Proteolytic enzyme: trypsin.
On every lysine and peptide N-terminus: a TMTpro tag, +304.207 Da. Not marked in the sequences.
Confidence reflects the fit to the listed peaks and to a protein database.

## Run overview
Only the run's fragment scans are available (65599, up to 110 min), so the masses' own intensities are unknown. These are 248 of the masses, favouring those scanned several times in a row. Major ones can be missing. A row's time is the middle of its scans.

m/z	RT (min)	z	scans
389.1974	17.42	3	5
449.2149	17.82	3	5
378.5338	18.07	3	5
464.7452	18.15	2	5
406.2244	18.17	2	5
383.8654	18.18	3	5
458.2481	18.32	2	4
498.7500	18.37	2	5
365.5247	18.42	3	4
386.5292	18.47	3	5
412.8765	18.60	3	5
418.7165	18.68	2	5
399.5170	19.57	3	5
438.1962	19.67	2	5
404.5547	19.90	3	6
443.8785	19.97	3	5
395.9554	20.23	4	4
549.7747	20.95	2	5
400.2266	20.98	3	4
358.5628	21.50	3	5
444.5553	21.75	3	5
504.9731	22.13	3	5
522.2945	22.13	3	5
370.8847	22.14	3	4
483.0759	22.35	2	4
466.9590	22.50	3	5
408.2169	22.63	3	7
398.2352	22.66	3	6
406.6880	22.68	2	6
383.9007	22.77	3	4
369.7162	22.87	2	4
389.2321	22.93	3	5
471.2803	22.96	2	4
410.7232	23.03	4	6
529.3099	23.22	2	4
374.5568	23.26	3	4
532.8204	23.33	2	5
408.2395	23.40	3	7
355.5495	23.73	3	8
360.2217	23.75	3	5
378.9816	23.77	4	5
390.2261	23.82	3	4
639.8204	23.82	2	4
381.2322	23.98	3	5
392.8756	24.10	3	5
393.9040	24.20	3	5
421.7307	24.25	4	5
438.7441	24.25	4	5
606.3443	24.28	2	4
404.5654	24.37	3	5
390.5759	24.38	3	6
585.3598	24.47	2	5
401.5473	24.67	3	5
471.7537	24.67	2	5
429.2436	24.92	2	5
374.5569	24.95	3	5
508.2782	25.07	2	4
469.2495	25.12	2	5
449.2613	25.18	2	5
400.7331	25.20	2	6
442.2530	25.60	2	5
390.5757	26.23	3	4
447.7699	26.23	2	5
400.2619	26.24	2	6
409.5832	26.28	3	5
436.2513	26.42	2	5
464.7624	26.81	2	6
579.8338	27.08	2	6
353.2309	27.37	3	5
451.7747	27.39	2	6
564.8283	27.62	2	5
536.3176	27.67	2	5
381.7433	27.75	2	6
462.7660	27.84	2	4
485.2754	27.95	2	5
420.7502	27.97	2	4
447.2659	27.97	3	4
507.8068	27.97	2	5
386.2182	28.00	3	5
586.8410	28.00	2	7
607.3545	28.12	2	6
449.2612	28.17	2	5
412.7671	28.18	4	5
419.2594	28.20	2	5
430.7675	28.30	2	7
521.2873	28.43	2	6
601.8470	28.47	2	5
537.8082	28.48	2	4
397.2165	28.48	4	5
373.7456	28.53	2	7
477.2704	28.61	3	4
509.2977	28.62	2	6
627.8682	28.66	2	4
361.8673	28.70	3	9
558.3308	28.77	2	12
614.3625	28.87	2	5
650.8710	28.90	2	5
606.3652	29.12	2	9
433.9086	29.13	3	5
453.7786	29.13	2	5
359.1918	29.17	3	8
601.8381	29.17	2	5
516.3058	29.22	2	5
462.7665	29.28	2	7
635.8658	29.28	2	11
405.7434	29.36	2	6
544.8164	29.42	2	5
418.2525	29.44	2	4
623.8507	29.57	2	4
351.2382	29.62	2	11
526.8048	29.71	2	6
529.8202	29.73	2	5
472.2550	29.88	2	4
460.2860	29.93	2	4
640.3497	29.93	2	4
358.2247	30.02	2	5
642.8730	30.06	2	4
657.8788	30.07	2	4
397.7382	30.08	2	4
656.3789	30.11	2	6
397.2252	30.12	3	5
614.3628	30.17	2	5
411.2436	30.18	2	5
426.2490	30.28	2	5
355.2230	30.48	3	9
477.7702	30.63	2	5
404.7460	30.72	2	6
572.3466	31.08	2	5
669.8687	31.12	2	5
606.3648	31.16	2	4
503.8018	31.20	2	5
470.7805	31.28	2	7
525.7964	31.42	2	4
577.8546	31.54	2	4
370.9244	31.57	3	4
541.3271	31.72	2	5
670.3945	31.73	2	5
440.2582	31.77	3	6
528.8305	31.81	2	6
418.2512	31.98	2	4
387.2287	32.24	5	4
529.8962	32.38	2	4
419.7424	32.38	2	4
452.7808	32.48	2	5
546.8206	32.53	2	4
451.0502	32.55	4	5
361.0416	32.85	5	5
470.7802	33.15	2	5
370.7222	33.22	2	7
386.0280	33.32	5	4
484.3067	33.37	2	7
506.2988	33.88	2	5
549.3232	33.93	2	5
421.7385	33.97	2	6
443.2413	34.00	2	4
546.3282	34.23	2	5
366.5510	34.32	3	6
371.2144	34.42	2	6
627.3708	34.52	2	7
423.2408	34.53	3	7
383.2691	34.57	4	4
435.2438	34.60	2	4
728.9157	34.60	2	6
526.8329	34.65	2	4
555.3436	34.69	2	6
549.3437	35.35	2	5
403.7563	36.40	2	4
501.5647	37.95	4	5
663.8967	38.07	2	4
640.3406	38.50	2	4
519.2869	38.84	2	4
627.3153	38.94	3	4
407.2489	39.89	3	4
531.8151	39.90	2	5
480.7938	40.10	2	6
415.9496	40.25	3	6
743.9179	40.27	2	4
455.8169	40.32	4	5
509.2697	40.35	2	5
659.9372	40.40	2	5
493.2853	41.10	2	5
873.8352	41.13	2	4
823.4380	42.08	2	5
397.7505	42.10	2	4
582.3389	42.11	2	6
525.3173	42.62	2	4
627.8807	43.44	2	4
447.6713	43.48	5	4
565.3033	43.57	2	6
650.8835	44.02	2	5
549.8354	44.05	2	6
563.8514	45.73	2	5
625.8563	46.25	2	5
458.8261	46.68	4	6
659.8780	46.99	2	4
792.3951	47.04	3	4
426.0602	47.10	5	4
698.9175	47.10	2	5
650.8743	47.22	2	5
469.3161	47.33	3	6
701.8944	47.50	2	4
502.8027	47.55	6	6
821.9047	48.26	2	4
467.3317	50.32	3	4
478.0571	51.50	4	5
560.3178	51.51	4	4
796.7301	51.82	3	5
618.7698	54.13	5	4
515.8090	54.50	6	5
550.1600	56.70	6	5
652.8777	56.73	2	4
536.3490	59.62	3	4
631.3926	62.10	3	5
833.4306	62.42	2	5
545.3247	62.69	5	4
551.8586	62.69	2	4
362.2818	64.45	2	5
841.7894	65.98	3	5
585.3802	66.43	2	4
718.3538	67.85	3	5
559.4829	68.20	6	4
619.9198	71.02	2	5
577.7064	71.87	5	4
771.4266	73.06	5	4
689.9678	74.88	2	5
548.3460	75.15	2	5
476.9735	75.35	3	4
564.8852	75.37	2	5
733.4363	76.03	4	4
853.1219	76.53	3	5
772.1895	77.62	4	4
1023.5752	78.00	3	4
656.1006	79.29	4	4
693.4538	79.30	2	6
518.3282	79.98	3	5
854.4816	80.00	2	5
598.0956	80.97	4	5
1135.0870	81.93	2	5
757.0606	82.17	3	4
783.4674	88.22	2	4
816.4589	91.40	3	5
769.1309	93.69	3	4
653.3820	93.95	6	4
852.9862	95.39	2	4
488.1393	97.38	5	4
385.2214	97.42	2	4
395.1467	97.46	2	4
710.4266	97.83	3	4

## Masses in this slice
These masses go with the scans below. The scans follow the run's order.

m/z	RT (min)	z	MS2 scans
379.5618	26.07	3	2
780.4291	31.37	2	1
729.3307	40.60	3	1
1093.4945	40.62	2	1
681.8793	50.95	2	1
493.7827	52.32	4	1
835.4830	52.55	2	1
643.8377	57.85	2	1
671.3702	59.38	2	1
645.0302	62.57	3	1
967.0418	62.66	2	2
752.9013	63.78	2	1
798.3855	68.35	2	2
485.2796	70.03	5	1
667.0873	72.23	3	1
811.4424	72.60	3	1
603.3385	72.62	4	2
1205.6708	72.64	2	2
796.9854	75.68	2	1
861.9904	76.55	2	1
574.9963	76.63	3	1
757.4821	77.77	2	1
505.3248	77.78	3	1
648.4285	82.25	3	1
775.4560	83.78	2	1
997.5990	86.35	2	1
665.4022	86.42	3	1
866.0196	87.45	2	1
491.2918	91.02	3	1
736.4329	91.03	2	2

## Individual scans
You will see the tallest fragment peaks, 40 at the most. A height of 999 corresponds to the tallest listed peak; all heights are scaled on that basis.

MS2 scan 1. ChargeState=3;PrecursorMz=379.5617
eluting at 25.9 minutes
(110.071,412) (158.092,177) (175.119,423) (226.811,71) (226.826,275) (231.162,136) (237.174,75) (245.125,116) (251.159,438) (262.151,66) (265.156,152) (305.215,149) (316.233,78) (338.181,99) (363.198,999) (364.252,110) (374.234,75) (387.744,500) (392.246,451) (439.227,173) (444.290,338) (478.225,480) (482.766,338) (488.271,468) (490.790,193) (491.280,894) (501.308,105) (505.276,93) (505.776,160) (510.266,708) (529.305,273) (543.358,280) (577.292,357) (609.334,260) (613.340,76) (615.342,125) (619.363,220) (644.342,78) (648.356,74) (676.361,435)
Call: RVVDTSR (0.99)
Ion assignments:
  158.09 y1-NH3
  175.12 y1
  231.16 b1^2
  245.13 y2-NH3
  262.15 y2
  305.22 intact tag
  363.20 y3
  387.74 b4^2
  478.23 y4
  543.36 b2-NH3
  577.29 y5
  676.36 y6

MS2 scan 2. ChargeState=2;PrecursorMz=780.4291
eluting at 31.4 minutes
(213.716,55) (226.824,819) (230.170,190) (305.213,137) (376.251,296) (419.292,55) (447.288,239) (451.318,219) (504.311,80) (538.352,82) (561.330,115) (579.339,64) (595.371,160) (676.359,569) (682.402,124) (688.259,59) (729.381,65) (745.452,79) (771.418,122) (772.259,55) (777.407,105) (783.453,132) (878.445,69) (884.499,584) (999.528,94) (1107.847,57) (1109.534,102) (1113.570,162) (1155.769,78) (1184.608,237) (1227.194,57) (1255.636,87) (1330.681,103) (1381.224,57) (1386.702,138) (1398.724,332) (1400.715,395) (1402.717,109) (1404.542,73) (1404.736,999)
Call: AAGGN[Deamidated]TTSGSK (0.99)
Ion assignments:
  305.21 intact tag
  376.25 b1
  419.29 a2
  447.29 b2
  451.32 y1
  504.31 b3
  538.35 y2
  561.33 b4
  595.37 y3
  676.36 b5
  682.40 y4
  771.42 prec-H2O^2
  777.41 b6
  783.45 y5
  878.45 b7
  884.50 y6
  999.53 y7
  1109.53 b10
  1113.57 y9
  1184.61 y10

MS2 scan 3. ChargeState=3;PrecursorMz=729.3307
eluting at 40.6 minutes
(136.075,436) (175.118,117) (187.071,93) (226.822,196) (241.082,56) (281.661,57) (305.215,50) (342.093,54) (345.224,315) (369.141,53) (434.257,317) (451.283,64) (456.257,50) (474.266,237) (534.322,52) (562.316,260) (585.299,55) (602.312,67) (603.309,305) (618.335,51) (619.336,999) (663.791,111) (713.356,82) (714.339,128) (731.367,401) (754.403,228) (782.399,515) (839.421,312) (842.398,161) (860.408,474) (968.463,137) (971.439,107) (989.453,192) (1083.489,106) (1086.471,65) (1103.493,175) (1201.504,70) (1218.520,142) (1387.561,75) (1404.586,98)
Call: EQGYGEDNEEQEEGLR (0.99)
Ion assignments:
  136.08 Imm-Y
  175.12 y1
  187.07 int GE
  305.22 intact tag
  345.22 y3
  434.26 b1
  456.26 y4-H2O
  474.27 y4
  534.32 a2
  562.32 b2
  585.30 y5-H2O
  602.31 b3-NH3
  603.31 y5
  619.34 b3
  713.36 y6-H2O
  714.34 y6-NH3
  731.37 y6
  754.40 a4
  782.40 b4
  839.42 b5
  842.40 y7-H2O
  860.41 y7
  968.46 b6
  971.44 y8-H2O
  989.45 y8
  1083.49 b7
  1086.47 y9-NH3
  1103.49 y9
  1201.50 y10-NH3
  1218.52 y10
  1387.56 y12-NH3
  1404.59 y12

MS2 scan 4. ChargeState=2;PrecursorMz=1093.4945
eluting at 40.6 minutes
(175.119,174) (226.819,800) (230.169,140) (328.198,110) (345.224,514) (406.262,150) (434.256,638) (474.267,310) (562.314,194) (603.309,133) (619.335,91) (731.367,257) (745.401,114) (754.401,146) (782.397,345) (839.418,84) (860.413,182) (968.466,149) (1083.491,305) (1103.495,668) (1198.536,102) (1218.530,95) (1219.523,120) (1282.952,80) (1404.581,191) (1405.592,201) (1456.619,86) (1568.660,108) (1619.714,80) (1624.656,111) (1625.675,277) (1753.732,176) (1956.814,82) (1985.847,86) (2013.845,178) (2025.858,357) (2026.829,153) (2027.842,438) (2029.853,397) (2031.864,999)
The same neutral mass as scan 3, in a different charge state and at about the same time. Shared peaks include scan 3's y3, y4, y5, y6, y7, y9, y10 and y12.
Call: EQGYGEDNEEQEEGLR (0.99)
Ion assignments:
  175.12 y1
  328.20 y3-NH3
  345.22 y3
  406.26 a1
  434.26 b1
  474.27 y4
  562.31 b2
  603.31 y5
  619.34 b3
  731.37 y6
  754.40 a4
  782.40 b4
  839.42 b5
  860.41 y7
  968.47 b6
  1083.49 b7
  1103.50 y9
  1218.53 y10
  1404.58 y12
  1405.59 y12 M+1
  1624.66 y14

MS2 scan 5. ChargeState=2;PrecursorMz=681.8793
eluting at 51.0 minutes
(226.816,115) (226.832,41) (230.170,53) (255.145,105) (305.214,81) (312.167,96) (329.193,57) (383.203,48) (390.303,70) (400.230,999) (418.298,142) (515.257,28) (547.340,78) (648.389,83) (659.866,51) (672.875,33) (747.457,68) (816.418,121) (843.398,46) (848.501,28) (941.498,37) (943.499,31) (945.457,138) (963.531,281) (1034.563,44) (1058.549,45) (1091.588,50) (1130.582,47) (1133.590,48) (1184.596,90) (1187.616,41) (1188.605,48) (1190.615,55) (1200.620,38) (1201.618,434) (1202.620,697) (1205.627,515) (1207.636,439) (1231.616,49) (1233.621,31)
Call: IETVTDAGPR (0.99)
Ion assignments:
  255.15 y2-NH3
  305.21 intact tag
  312.17 y3-NH3
  329.19 y3
  383.20 y4-NH3
  390.30 a1
  400.23 y4
  418.30 b1
  515.26 y5
  547.34 b2
  648.39 b3
  672.88 prec-H2O^2
  747.46 b4
  816.42 y8
  848.50 b5
  945.46 y9
  963.53 b6
  1034.56 b7
  1091.59 b8

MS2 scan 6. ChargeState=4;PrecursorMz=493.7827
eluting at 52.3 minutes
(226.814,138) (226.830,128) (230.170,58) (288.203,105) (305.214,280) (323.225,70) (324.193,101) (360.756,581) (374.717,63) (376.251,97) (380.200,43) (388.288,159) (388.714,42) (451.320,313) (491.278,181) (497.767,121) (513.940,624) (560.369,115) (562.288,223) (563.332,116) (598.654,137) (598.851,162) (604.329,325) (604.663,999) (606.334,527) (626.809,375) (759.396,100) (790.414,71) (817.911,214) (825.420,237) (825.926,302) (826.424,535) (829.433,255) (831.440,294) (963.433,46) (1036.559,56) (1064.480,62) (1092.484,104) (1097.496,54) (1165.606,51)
Call: ADREAFEELRK (0.99)
Ion assignments:
  305.21 intact tag
  324.19 b3^2
  360.76 y3^2
  376.25 b1
  380.20 b4-NH3^2
  388.71 b4^2
  451.32 y1
  491.28 b2
  497.77 b6^2
  562.29 b7^2
  563.33 y6^2
  598.85 y7^2
  626.81 b8^2
  759.40 b4-NH3

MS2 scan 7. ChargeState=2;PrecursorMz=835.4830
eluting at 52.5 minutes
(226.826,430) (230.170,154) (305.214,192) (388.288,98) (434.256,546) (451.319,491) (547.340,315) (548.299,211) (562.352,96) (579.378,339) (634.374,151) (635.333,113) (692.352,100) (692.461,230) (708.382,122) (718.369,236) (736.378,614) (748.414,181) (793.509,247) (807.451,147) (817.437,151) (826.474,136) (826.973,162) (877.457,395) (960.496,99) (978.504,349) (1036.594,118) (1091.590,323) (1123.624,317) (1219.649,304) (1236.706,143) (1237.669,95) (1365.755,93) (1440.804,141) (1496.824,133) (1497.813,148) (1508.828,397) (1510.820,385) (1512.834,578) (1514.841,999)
Call: EISNETLQK (0.99)
Ion assignments:
  305.21 intact tag
  434.26 b1
  451.32 y1
  547.34 b2
  562.35 y2-NH3
  579.38 y2
  634.37 b3
  692.46 y3
  748.41 b4
  793.51 y4
  826.47 prec-H2O^2
  826.97 prec-NH3^2
  877.46 b5
  960.50 b6-H2O
  978.50 b6
  1036.59 y6
  1091.59 b7
  1123.62 y7
  1219.65 b8
  1236.71 y8

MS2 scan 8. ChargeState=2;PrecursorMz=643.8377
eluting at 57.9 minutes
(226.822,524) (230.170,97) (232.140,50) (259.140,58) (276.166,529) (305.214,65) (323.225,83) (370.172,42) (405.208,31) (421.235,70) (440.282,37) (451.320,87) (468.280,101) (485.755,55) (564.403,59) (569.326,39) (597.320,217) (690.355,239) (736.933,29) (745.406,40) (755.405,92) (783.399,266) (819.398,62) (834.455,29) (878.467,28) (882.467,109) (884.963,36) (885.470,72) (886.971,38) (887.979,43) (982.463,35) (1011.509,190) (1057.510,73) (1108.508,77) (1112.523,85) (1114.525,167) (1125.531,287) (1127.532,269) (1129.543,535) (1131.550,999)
Call: YEWVQ[Deamidated]TR (0.99)
Ion assignments:
  259.14 y2-NH3
  276.17 y2
  305.21 intact tag
  405.21 y3
  440.28 a1
  468.28 b1
  569.33 a2
  597.32 b2
  690.36 y5
  755.41 a3
  783.40 b3
  819.40 y6
  882.47 b4
  1011.51 b5

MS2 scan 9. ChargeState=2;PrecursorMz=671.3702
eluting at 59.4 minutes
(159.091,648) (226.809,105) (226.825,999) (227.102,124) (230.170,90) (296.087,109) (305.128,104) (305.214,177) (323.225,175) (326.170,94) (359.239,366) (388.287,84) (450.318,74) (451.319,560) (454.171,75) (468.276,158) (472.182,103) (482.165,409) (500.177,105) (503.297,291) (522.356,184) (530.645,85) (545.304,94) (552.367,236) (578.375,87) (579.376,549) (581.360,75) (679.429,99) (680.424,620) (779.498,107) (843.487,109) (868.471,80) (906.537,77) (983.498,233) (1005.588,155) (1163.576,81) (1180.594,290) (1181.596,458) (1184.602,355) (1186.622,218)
Call: YLSEADLAR (0.90)
Ion assignments:
  305.21 intact tag
  359.24 y3
  468.28 b1
  545.30 y5
  581.36 b2
  868.47 b5
  983.50 b6

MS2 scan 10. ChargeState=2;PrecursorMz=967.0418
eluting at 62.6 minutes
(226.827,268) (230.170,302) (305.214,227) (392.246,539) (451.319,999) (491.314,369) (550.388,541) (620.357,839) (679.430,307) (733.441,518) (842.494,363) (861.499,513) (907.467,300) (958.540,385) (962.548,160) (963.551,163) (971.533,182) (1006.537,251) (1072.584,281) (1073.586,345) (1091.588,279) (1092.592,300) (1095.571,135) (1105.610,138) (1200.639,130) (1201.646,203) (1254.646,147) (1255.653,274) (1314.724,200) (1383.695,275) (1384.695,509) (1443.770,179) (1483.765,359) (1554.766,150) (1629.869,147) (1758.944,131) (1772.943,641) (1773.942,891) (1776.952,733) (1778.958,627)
Call: SVELQTEYEVK (0.99)
Ion assignments:
  305.21 intact tag
  392.25 b1
  451.32 y1
  491.31 b2
  550.39 y2
  620.36 b3
  679.43 y3
  733.44 b4
  842.49 y4
  861.50 b5
  962.55 b6
  963.55 b6 M+1
  971.53 y5
  1072.58 y6
  1073.59 b7-H2O
  1091.59 b7
  1092.59 b7 M+1
  1200.64 y7
  1254.65 b8
  1383.70 b9

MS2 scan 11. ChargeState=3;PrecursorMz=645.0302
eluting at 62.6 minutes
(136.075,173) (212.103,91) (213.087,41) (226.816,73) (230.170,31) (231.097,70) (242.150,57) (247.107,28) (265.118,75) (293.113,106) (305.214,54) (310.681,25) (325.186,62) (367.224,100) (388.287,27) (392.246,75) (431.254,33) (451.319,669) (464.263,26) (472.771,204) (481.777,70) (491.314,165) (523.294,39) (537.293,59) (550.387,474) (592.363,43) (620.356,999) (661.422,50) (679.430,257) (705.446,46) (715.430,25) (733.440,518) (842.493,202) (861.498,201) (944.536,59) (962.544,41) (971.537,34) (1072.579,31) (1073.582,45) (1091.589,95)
The same neutral mass as scan 10, in a different charge state and at about the same time. Recurring here: that scan's b6, b7, y1, y2, y3, y4, y5 and y6.
Call: SVELQTEYEVK (0.99)
Ion assignments:
  136.08 Imm-Y
  213.09 int TE-H2O
  231.10 int TE
  242.15 int LQ
  265.12 int EY-CO
  293.11 int EY
  305.21 intact tag
  392.25 b1
  451.32 y1
  491.31 b2
  550.39 y2
  592.36 a3
  620.36 b3
  661.42 y3-H2O
  679.43 y3
  705.45 a4
  715.43 b4-H2O
  733.44 b4
  842.49 y4
  861.50 b5
  944.54 b6-H2O
  962.54 b6
  971.54 y5
  1072.58 y6
  1073.58 b7-H2O
  1091.59 b7

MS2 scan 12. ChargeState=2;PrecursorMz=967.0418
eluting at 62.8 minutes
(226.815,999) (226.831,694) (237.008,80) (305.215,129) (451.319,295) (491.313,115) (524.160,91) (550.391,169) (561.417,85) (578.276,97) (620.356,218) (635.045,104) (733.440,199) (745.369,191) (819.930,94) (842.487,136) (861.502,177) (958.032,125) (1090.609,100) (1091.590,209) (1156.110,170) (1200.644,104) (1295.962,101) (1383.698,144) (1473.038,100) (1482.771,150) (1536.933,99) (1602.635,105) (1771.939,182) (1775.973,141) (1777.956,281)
Same precursor as scan 10 and at about the same time. Recurring here: that scan's b4, b5, b7, b9, y1, y2, y4 and y7.
Call: SVELQTEYEVK (0.99)
Ion assignments:
  305.22 intact tag
  451.32 y1
  491.31 b2
  550.39 y2
  620.36 b3
  733.44 b4
  842.49 y4
  861.50 b5
  958.03 prec-H2O^2
  1091.59 b7
  1200.64 y7
  1383.70 b9
  1482.77 b10

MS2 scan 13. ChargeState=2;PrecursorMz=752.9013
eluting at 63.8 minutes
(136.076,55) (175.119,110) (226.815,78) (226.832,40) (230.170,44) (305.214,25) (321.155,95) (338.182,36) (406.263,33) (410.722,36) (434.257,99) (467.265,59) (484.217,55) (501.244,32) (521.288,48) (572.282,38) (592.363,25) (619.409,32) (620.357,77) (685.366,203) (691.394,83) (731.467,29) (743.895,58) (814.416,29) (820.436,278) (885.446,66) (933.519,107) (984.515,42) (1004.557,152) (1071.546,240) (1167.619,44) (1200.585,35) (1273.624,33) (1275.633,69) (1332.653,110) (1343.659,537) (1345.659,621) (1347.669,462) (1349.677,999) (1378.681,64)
Call: ESVAELAYYR (0.99)
Ion assignments:
  136.08 Imm-Y
  175.12 y1
  305.21 intact tag
  321.16 y2-NH3
  338.18 y2
  406.26 a1
  434.26 b1
  484.22 y3-NH3
  501.24 y3
  521.29 b2
  572.28 y4
  592.36 a3
  620.36 b3
  685.37 y5
  691.39 b4
  743.90 prec-H2O^2
  814.42 y6
  820.44 b5
  885.45 y7
  933.52 b6
  984.52 y8
  1004.56 b7
  1071.55 y9
  1167.62 b8

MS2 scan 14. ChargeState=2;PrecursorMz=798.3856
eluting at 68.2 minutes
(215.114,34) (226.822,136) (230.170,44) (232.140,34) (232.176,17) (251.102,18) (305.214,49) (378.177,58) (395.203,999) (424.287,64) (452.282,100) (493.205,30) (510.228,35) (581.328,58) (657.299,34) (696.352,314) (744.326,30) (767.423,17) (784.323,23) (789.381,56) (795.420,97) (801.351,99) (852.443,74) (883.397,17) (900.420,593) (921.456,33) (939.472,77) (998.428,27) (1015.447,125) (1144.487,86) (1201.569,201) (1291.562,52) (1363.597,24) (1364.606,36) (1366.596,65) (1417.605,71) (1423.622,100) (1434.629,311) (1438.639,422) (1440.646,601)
Call: FQ[Deamidated]DVGSFDYGR (0.99)
Ion assignments:
  215.11 y2-NH3
  232.14 y2
  305.21 intact tag
  378.18 y3-NH3
  395.20 y3
  424.29 a1
  452.28 b1
  493.21 y4-NH3
  510.23 y4
  581.33 b2
  657.30 y5
  696.35 b3
  744.33 y6
  767.42 a4
  784.32 y7-NH3
  789.38 prec-H2O^2
  795.42 b4
  801.35 y7
  852.44 b5
  883.40 y8-NH3
  900.42 y8
  921.46 b6-H2O
  939.47 b6
  998.43 y9-NH3
  1015.45 y9
  1144.49 y10
  1201.57 b8

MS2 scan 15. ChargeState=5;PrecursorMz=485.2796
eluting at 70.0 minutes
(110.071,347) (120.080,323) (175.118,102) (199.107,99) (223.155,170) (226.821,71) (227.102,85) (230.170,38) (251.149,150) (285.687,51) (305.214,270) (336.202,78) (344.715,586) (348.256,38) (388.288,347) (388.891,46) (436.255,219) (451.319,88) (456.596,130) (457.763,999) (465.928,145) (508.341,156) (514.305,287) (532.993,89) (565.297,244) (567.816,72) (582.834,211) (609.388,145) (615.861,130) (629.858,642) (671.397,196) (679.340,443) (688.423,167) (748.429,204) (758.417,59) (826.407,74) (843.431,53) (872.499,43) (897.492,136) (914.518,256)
Call: MENFKHLPEPFRIR (0.99)
Ion assignments:
  110.07 Imm-H
  120.08 Imm-F
  175.12 y1
  199.11 int PE-CO
  223.16 int HL-CO
  227.10 int PE
  251.15 int HL
  305.21 intact tag
  336.20 y5-NH3^2
  344.72 y5^2
  388.89 y9^3
  436.26 b1
  457.76 y7^2
  465.93 b6^3
  514.31 y8^2
  532.99 y10^3
  565.30 b2
  582.83 y9^2
  629.86 b5^2
  671.40 y5-NH3
  679.34 b3
  688.42 y5
  826.41 b4
  897.49 y7-NH3
  914.52 y7

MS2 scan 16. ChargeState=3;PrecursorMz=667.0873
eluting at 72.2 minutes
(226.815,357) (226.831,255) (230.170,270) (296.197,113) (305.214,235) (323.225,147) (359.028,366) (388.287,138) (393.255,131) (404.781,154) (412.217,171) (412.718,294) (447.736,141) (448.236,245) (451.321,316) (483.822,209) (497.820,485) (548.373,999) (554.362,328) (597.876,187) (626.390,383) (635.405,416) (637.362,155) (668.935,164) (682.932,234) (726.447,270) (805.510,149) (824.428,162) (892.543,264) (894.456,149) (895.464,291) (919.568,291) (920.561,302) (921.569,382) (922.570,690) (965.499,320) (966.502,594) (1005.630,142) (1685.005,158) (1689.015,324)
Call: KAWLSGLSPK (0.99)
Ion assignments:
  305.21 intact tag
  404.78 b2^2
  451.32 y1
  497.82 b3^2
  548.37 y2
  554.36 b4^2
  597.88 b5^2
  626.39 b6^2
  635.41 y3
  682.93 b7^2
  726.45 b8^2
  805.51 y5
  892.54 y6
  1005.63 y7

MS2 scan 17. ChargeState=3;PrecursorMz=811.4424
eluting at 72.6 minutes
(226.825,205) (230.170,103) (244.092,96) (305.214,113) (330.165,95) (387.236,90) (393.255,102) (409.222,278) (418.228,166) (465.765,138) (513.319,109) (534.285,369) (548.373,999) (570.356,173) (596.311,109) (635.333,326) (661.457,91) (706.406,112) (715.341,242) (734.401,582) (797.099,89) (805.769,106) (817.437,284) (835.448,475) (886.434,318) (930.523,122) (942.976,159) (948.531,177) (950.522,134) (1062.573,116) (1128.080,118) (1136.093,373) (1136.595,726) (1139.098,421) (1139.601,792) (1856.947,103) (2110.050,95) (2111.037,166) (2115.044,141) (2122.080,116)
Call: GGDTVTLNETDLTQIPK with a sodium ion in place of a proton (+21.982 Da) (unlocalised) (0.90)
Ion assignments:
  305.21 intact tag
  534.29 b3
  548.37 y2
  635.33 b4
  661.46 y3
  706.41 a5
  734.40 b5
  805.77 prec-NH3^3
  817.44 b6-H2O
  835.45 b6
  930.52 b7-H2O
  948.53 b7
  1062.57 b8

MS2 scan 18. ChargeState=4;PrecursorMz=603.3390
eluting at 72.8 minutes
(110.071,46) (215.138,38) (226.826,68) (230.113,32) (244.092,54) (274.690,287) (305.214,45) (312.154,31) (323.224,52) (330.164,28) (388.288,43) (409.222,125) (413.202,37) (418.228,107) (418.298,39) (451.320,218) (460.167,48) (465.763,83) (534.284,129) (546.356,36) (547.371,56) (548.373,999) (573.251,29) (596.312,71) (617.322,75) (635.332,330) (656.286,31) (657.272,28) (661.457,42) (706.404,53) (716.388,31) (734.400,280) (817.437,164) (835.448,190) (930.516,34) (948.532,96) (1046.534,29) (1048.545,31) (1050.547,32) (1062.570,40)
Against scan 17, the neutral mass is about 21.98 Da lighter. The peaks in common include scan 17's b3, b4, b5, b6, b7, b8, y2 and y3.
Call: GGDTVTLNETDLTQIPK (0.99)
Ion assignments:
  215.14 int TL
  230.11 int TQ
  244.09 int NE
  274.69 y2^2
  305.21 intact tag
  312.15 int TDL-H2O
  330.16 int TDL
  451.32 y1
  460.17 int NETD
  534.28 b3
  548.37 y2
  617.32 b4-H2O
  635.33 b4
  661.46 y3
  706.40 a5
  716.39 b5-H2O
  734.40 b5
  817.44 b6-H2O
  835.45 b6
  930.52 b7-H2O
  948.53 b7
  1062.57 b8

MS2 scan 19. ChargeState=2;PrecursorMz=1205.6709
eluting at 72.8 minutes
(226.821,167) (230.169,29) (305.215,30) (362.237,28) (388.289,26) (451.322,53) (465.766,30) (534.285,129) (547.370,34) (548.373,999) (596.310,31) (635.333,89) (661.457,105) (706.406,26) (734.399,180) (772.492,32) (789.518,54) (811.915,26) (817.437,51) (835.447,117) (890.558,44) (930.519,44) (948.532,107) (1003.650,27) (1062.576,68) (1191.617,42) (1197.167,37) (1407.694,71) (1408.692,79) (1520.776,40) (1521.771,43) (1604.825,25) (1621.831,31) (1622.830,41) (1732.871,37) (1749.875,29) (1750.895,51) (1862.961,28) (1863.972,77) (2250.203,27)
Same neutral mass as scan 18, at another charge and at about the same time. The peaks in common include that scan's b4, b5, b6, b7, b8, y1, y2 and y3.
Call: GGDTVTLNETDLTQIPK (0.99)
Ion assignments:
  305.22 intact tag
  362.24 b1
  451.32 y1
  534.29 b3
  548.37 y2
  635.33 b4
  661.46 y3
  706.41 a5
  734.40 b5
  772.49 y4-NH3
  789.52 y4
  817.44 b6-H2O
  835.45 b6
  890.56 y5
  930.52 b7-H2O
  948.53 b7
  1003.65 y6
  1062.58 b8
  1191.62 b9
  1197.17 prec-NH3^2
  1407.69 b11
  1408.69 b11 M+1
  1520.78 b12
  1521.77 b12 M+1
  1621.83 b13
  1622.83 b13 M+1
  1732.87 b14-NH3
  1749.88 b14
  1862.96 b15

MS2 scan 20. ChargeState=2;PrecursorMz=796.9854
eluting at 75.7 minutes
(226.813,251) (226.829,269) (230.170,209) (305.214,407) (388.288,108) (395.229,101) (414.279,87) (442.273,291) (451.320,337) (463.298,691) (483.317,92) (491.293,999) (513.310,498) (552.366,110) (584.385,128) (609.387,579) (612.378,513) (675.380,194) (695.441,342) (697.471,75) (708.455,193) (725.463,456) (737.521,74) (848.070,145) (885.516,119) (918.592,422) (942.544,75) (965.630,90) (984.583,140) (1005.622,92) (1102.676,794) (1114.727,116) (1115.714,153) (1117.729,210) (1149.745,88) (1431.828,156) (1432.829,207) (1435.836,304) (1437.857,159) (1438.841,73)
Call: WPSPLVGTK (0.99)
Ion assignments:
  305.21 intact tag
  395.23 int PSPL
  451.32 y1
  463.30 a1
  491.29 b1
  552.37 y2
  609.39 y3
  675.38 b3
  708.46 y4
  885.52 b5
  918.59 y6
  984.58 b6
  1005.62 y7
  1102.68 y8

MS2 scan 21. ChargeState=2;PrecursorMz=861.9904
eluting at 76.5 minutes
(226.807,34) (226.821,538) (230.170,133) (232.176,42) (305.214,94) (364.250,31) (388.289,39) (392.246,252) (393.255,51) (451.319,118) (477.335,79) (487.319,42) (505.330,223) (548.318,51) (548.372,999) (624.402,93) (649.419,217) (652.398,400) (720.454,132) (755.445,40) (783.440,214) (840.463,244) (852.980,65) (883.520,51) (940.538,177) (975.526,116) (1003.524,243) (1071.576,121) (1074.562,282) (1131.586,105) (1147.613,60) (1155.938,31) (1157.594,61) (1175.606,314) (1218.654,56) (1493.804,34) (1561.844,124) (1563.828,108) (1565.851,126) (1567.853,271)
Call: SLFMGYATPK (0.99)
Ion assignments:
  305.21 intact tag
  364.25 a1
  392.25 b1
  451.32 y1
  477.34 a2
  487.32 b2-H2O
  505.33 b2
  548.37 y2
  624.40 a3
  649.42 y3
  652.40 b3
  720.45 y4
  755.45 a4
  783.44 b4
  840.46 b5
  852.98 prec-H2O^2
  883.52 y5
  940.54 y6
  975.53 a6
  1003.52 b6
  1071.58 y7
  1074.56 b7
  1147.61 a8
  1157.59 b8-H2O
  1175.61 b8
  1218.65 y8

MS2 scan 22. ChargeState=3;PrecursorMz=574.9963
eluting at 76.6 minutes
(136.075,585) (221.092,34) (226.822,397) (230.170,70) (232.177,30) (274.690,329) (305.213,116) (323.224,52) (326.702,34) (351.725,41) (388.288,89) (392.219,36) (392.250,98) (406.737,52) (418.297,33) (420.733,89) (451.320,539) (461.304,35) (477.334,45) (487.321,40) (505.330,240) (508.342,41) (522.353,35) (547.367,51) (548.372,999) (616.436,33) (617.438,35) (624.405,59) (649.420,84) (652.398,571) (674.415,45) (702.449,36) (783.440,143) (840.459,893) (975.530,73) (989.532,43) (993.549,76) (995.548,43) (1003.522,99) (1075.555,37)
Same neutral mass as scan 21, at another charge and at about the same time. Recurring here: that scan's b2, b3, b4, b5, b6, y1, y2 and y3.
Call: SLFMGYATPK (0.99)
Ion assignments:
  136.08 Imm-Y
  221.09 int GY
  274.69 y2^2
  305.21 intact tag
  351.73 y4-H2O^2
  392.25 b1
  451.32 y1
  477.33 a2
  487.32 b2-H2O
  505.33 b2
  548.37 y2
  624.41 a3
  649.42 y3
  652.40 b3
  702.45 y4-H2O
  783.44 b4
  840.46 b5
  975.53 a6
  1003.52 b6

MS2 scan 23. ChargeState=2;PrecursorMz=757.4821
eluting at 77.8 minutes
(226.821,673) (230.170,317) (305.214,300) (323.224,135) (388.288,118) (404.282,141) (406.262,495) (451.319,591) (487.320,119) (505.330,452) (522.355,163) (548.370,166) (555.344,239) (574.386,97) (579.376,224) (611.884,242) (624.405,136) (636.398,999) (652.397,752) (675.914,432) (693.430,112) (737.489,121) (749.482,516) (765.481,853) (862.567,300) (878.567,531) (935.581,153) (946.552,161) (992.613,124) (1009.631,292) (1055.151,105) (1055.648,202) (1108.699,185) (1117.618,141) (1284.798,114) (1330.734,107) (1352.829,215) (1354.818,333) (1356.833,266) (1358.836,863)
Call: TVFLIGGAK (0.99)
Ion assignments:
  305.21 intact tag
  406.26 b1
  451.32 y1
  487.32 b2-H2O
  505.33 b2
  522.36 y2
  579.38 y3
  624.41 a3
  636.40 y4
  652.40 b3
  737.49 a4
  749.48 y5
  765.48 b4
  862.57 y6
  878.57 b5
  935.58 b6
  992.61 b7
  1009.63 y7
  1108.70 y8

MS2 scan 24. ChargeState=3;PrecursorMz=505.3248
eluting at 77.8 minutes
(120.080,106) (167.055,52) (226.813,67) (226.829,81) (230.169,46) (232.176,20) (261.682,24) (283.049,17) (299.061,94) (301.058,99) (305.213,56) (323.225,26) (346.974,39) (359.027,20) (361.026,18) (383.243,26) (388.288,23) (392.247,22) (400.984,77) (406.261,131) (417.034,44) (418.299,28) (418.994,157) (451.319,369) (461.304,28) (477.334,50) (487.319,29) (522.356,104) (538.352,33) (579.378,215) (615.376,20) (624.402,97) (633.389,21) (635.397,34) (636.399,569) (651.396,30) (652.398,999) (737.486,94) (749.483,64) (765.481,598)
The same neutral mass as scan 23, at another charge and at about the same time. The peaks in common include scan 23's b1, b3, b4, y1, y2, y3, y4 and y5.
Call: TVFLIGGAK (0.99)
Ion assignments:
  120.08 Imm-F
  261.68 y2^2
  305.21 intact tag
  406.26 b1
  451.32 y1
  477.33 a2
  487.32 b2-H2O
  522.36 y2
  579.38 y3
  624.40 a3
  636.40 y4
  652.40 b3
  737.49 a4
  749.48 y5
  765.48 b4

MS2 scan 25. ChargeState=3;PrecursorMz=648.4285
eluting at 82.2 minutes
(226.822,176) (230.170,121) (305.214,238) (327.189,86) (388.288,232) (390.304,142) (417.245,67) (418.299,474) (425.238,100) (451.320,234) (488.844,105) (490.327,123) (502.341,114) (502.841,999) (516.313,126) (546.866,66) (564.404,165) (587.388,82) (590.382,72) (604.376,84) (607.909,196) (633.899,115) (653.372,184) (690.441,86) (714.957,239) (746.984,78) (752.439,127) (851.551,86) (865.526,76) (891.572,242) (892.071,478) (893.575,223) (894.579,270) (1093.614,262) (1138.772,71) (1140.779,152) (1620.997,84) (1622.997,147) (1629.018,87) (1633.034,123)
Call: LKELSSILK (0.99)
Ion assignments:
  305.21 intact tag
  390.30 a1
  418.30 b1
  451.32 y1
  490.33 b3^2
  546.87 b4^2
  564.40 y2
  590.38 b5^2
  633.90 b6^2
  690.44 b7^2
  746.98 b8^2
  851.55 y5

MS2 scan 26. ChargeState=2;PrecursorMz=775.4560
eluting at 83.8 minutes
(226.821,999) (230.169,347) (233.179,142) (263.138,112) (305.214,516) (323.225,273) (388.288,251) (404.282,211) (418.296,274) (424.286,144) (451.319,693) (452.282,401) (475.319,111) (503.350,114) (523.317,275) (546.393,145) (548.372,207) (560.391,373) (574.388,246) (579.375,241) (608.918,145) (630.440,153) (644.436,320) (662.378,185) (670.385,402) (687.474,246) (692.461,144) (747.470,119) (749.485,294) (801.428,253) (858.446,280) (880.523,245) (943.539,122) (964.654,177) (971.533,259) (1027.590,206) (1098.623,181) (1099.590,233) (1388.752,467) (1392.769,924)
Call: FAFMGLQK (0.99)
Ion assignments:
  305.21 intact tag
  424.29 a1
  451.32 y1
  452.28 b1
  523.32 b2
  579.38 y2
  670.39 b3
  692.46 y3
  749.49 y4
  801.43 b4
  858.45 b5
  880.52 y5
  943.54 a6
  971.53 b6
  1027.59 y6
  1098.62 y7
  1099.59 b7

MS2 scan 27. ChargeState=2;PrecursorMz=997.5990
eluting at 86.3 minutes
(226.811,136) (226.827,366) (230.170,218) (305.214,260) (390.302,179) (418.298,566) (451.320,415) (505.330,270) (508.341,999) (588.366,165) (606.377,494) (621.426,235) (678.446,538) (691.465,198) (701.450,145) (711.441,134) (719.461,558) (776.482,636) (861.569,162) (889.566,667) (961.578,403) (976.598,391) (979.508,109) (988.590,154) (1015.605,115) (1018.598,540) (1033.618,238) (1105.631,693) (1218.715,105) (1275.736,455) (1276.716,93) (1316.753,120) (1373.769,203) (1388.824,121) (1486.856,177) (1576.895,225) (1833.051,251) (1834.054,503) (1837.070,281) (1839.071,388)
Call: LSTIGISGPWGIGK (0.99)
Ion assignments:
  305.21 intact tag
  390.30 a1
  418.30 b1
  451.32 y1
  505.33 b2
  508.34 y2
  588.37 b3-H2O
  606.38 b3
  621.43 y3
  678.45 y4
  691.47 a4
  701.45 b4-H2O
  719.46 b4
  776.48 b5
  861.57 a6
  889.57 b6
  961.58 y6
  976.60 b7
  988.59 prec-H2O^2
  1015.61 b8-H2O
  1018.60 y7
  1033.62 b8
  1105.63 y8
  1218.72 y9
  1275.74 y10
  1316.75 b10
  1373.77 b11
  1388.82 y11
  1486.86 b12
  1576.90 y13

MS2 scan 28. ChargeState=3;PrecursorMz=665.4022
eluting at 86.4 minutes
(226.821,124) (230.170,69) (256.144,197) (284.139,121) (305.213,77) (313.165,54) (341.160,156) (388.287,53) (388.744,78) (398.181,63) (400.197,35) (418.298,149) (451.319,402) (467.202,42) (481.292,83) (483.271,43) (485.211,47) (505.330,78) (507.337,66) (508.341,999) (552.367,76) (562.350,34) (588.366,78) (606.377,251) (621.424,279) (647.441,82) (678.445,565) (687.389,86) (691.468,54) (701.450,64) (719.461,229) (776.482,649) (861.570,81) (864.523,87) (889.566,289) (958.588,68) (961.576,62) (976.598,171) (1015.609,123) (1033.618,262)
The same neutral mass as scan 27, at another charge and at about the same time. The peaks in common include scan 27's b6, b7, b8, y1, y2, y3, y4 and y6.
Call: LSTIGISGPWGIGK (0.99)
Ion assignments:
  256.14 int PW-CO
  284.14 int PW
  305.21 intact tag
  341.16 int GPW
  398.18 int GPWG
  418.30 b1
  451.32 y1
  481.29 y6^2
  505.33 b2
  508.34 y2
  588.37 b3-H2O
  606.38 b3
  621.42 y3
  678.45 y4
  691.47 a4
  701.45 b4-H2O
  719.46 b4
  776.48 b5
  861.57 a6
  864.52 y5
  889.57 b6
  958.59 b7-H2O
  961.58 y6
  976.60 b7
  1015.61 b8-H2O
  1033.62 b8

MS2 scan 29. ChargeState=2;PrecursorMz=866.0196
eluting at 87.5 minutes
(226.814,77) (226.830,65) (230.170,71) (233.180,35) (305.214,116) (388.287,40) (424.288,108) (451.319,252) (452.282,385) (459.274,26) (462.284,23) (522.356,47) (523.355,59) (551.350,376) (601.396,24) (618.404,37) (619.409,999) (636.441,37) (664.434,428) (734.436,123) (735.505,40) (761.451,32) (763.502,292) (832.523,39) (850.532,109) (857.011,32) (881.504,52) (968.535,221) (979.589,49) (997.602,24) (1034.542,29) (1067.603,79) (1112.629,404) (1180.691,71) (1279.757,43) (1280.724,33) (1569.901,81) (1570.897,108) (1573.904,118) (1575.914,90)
Call: FVLVSFDPAK (0.99)
Ion assignments:
  305.21 intact tag
  424.29 a1
  451.32 y1
  452.28 b1
  522.36 y2
  523.36 a2
  551.35 b2
  601.40 y3-H2O
  619.41 y3
  636.44 a3
  664.43 b3
  734.44 y4
  735.51 a4
  763.50 b4
  832.52 b5-H2O
  850.53 b5
  857.01 prec-H2O^2
  881.50 y5
  968.54 y6
  979.59 b6-H2O
  997.60 b6
  1067.60 y7
  1112.63 b7
  1180.69 y8
  1279.76 y9
  1280.72 b9

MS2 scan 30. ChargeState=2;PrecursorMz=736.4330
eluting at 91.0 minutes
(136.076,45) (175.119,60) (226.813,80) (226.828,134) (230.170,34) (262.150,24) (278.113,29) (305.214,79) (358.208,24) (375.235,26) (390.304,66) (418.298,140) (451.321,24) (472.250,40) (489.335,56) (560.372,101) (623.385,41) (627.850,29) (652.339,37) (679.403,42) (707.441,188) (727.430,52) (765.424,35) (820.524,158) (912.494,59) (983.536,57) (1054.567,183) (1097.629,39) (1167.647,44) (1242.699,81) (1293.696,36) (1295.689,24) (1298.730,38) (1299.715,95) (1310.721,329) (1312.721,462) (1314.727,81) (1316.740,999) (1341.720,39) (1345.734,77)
Call: LAAFIYNLSR (0.99)
Ion assignments:
  136.08 Imm-Y
  175.12 y1
  262.15 y2
  305.21 intact tag
  358.21 y3-NH3
  375.24 y3
  390.30 a1
  418.30 b1
  472.25 y4-NH3
  489.34 b2
  560.37 b3
  652.34 y5
  707.44 b4
  727.43 prec-H2O^2
  765.42 y6
  820.52 b5
  912.49 y7
  983.54 y8
  1054.57 y9
  1097.63 b7

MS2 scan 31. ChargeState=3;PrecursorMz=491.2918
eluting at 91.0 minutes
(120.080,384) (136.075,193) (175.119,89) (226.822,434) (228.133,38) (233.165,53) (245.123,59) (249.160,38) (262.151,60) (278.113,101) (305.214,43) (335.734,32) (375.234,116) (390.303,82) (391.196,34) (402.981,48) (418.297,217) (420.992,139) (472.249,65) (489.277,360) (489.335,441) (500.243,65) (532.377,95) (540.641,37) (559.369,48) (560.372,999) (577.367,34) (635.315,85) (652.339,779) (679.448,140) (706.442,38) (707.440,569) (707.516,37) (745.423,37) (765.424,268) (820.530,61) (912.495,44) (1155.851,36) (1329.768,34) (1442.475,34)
Same neutral mass as scan 30, in a different charge state and at about the same time. The peaks in common include scan 30's b4, b5, y1, y2, y3, y5, y6 and y7.
Call: LAAFIYNLSR (0.99)
Ion assignments:
  120.08 Imm-F
  136.08 Imm-Y
  175.12 y1
  228.13 int NL
  245.12 y2-NH3
  262.15 y2
  278.11 int YN
  305.21 intact tag
  375.23 y3
  390.30 a1
  391.20 int IYN
  418.30 b1
  472.25 y4-NH3
  489.28 y4
  489.34 b2
  532.38 a3
  560.37 b3
  635.32 y5-NH3
  652.34 y5
  679.45 a4
  707.44 b4
  765.42 y6
  820.53 b5
  912.50 y7

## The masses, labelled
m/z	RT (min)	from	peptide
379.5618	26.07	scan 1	RVVDTSR
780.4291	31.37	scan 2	AAGGN[Deamidated]TTSGSK
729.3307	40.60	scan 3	EQGYGEDNEEQEEGLR
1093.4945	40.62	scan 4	EQGYGEDNEEQEEGLR
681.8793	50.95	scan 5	IETVTDAGPR
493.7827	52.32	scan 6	ADREAFEELRK
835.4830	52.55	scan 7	EISNETLQK
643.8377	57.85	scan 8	YEWVQ[Deamidated]TR
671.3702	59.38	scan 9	YLSEADLAR
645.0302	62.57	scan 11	SVELQTEYEVK
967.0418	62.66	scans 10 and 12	SVELQTEYEVK
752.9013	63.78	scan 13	ESVAELAYYR
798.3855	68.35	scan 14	FQ[Deamidated]DVGSFDYGR
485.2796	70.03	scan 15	MENFKHLPEPFRIR
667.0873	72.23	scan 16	KAWLSGLSPK
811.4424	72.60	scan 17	GGDTVTLNETDLTQIPK with a sodium ion in place of a proton (+21.982 Da); the site is not settled
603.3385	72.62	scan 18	GGDTVTLNETDLTQIPK
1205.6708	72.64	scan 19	GGDTVTLNETDLTQIPK
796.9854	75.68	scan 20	WPSPLVGTK
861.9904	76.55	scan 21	SLFMGYATPK
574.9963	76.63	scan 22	SLFMGYATPK
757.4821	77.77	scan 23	TVFLIGGAK
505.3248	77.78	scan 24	TVFLIGGAK
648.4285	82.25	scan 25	LKELSSILK
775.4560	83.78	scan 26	FAFMGLQK
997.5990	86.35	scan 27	LSTIGISGPWGIGK
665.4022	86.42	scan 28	LSTIGISGPWGIGK
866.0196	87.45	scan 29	FVLVSFDPAK
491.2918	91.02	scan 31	LAAFIYNLSR
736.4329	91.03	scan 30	LAAFIYNLSR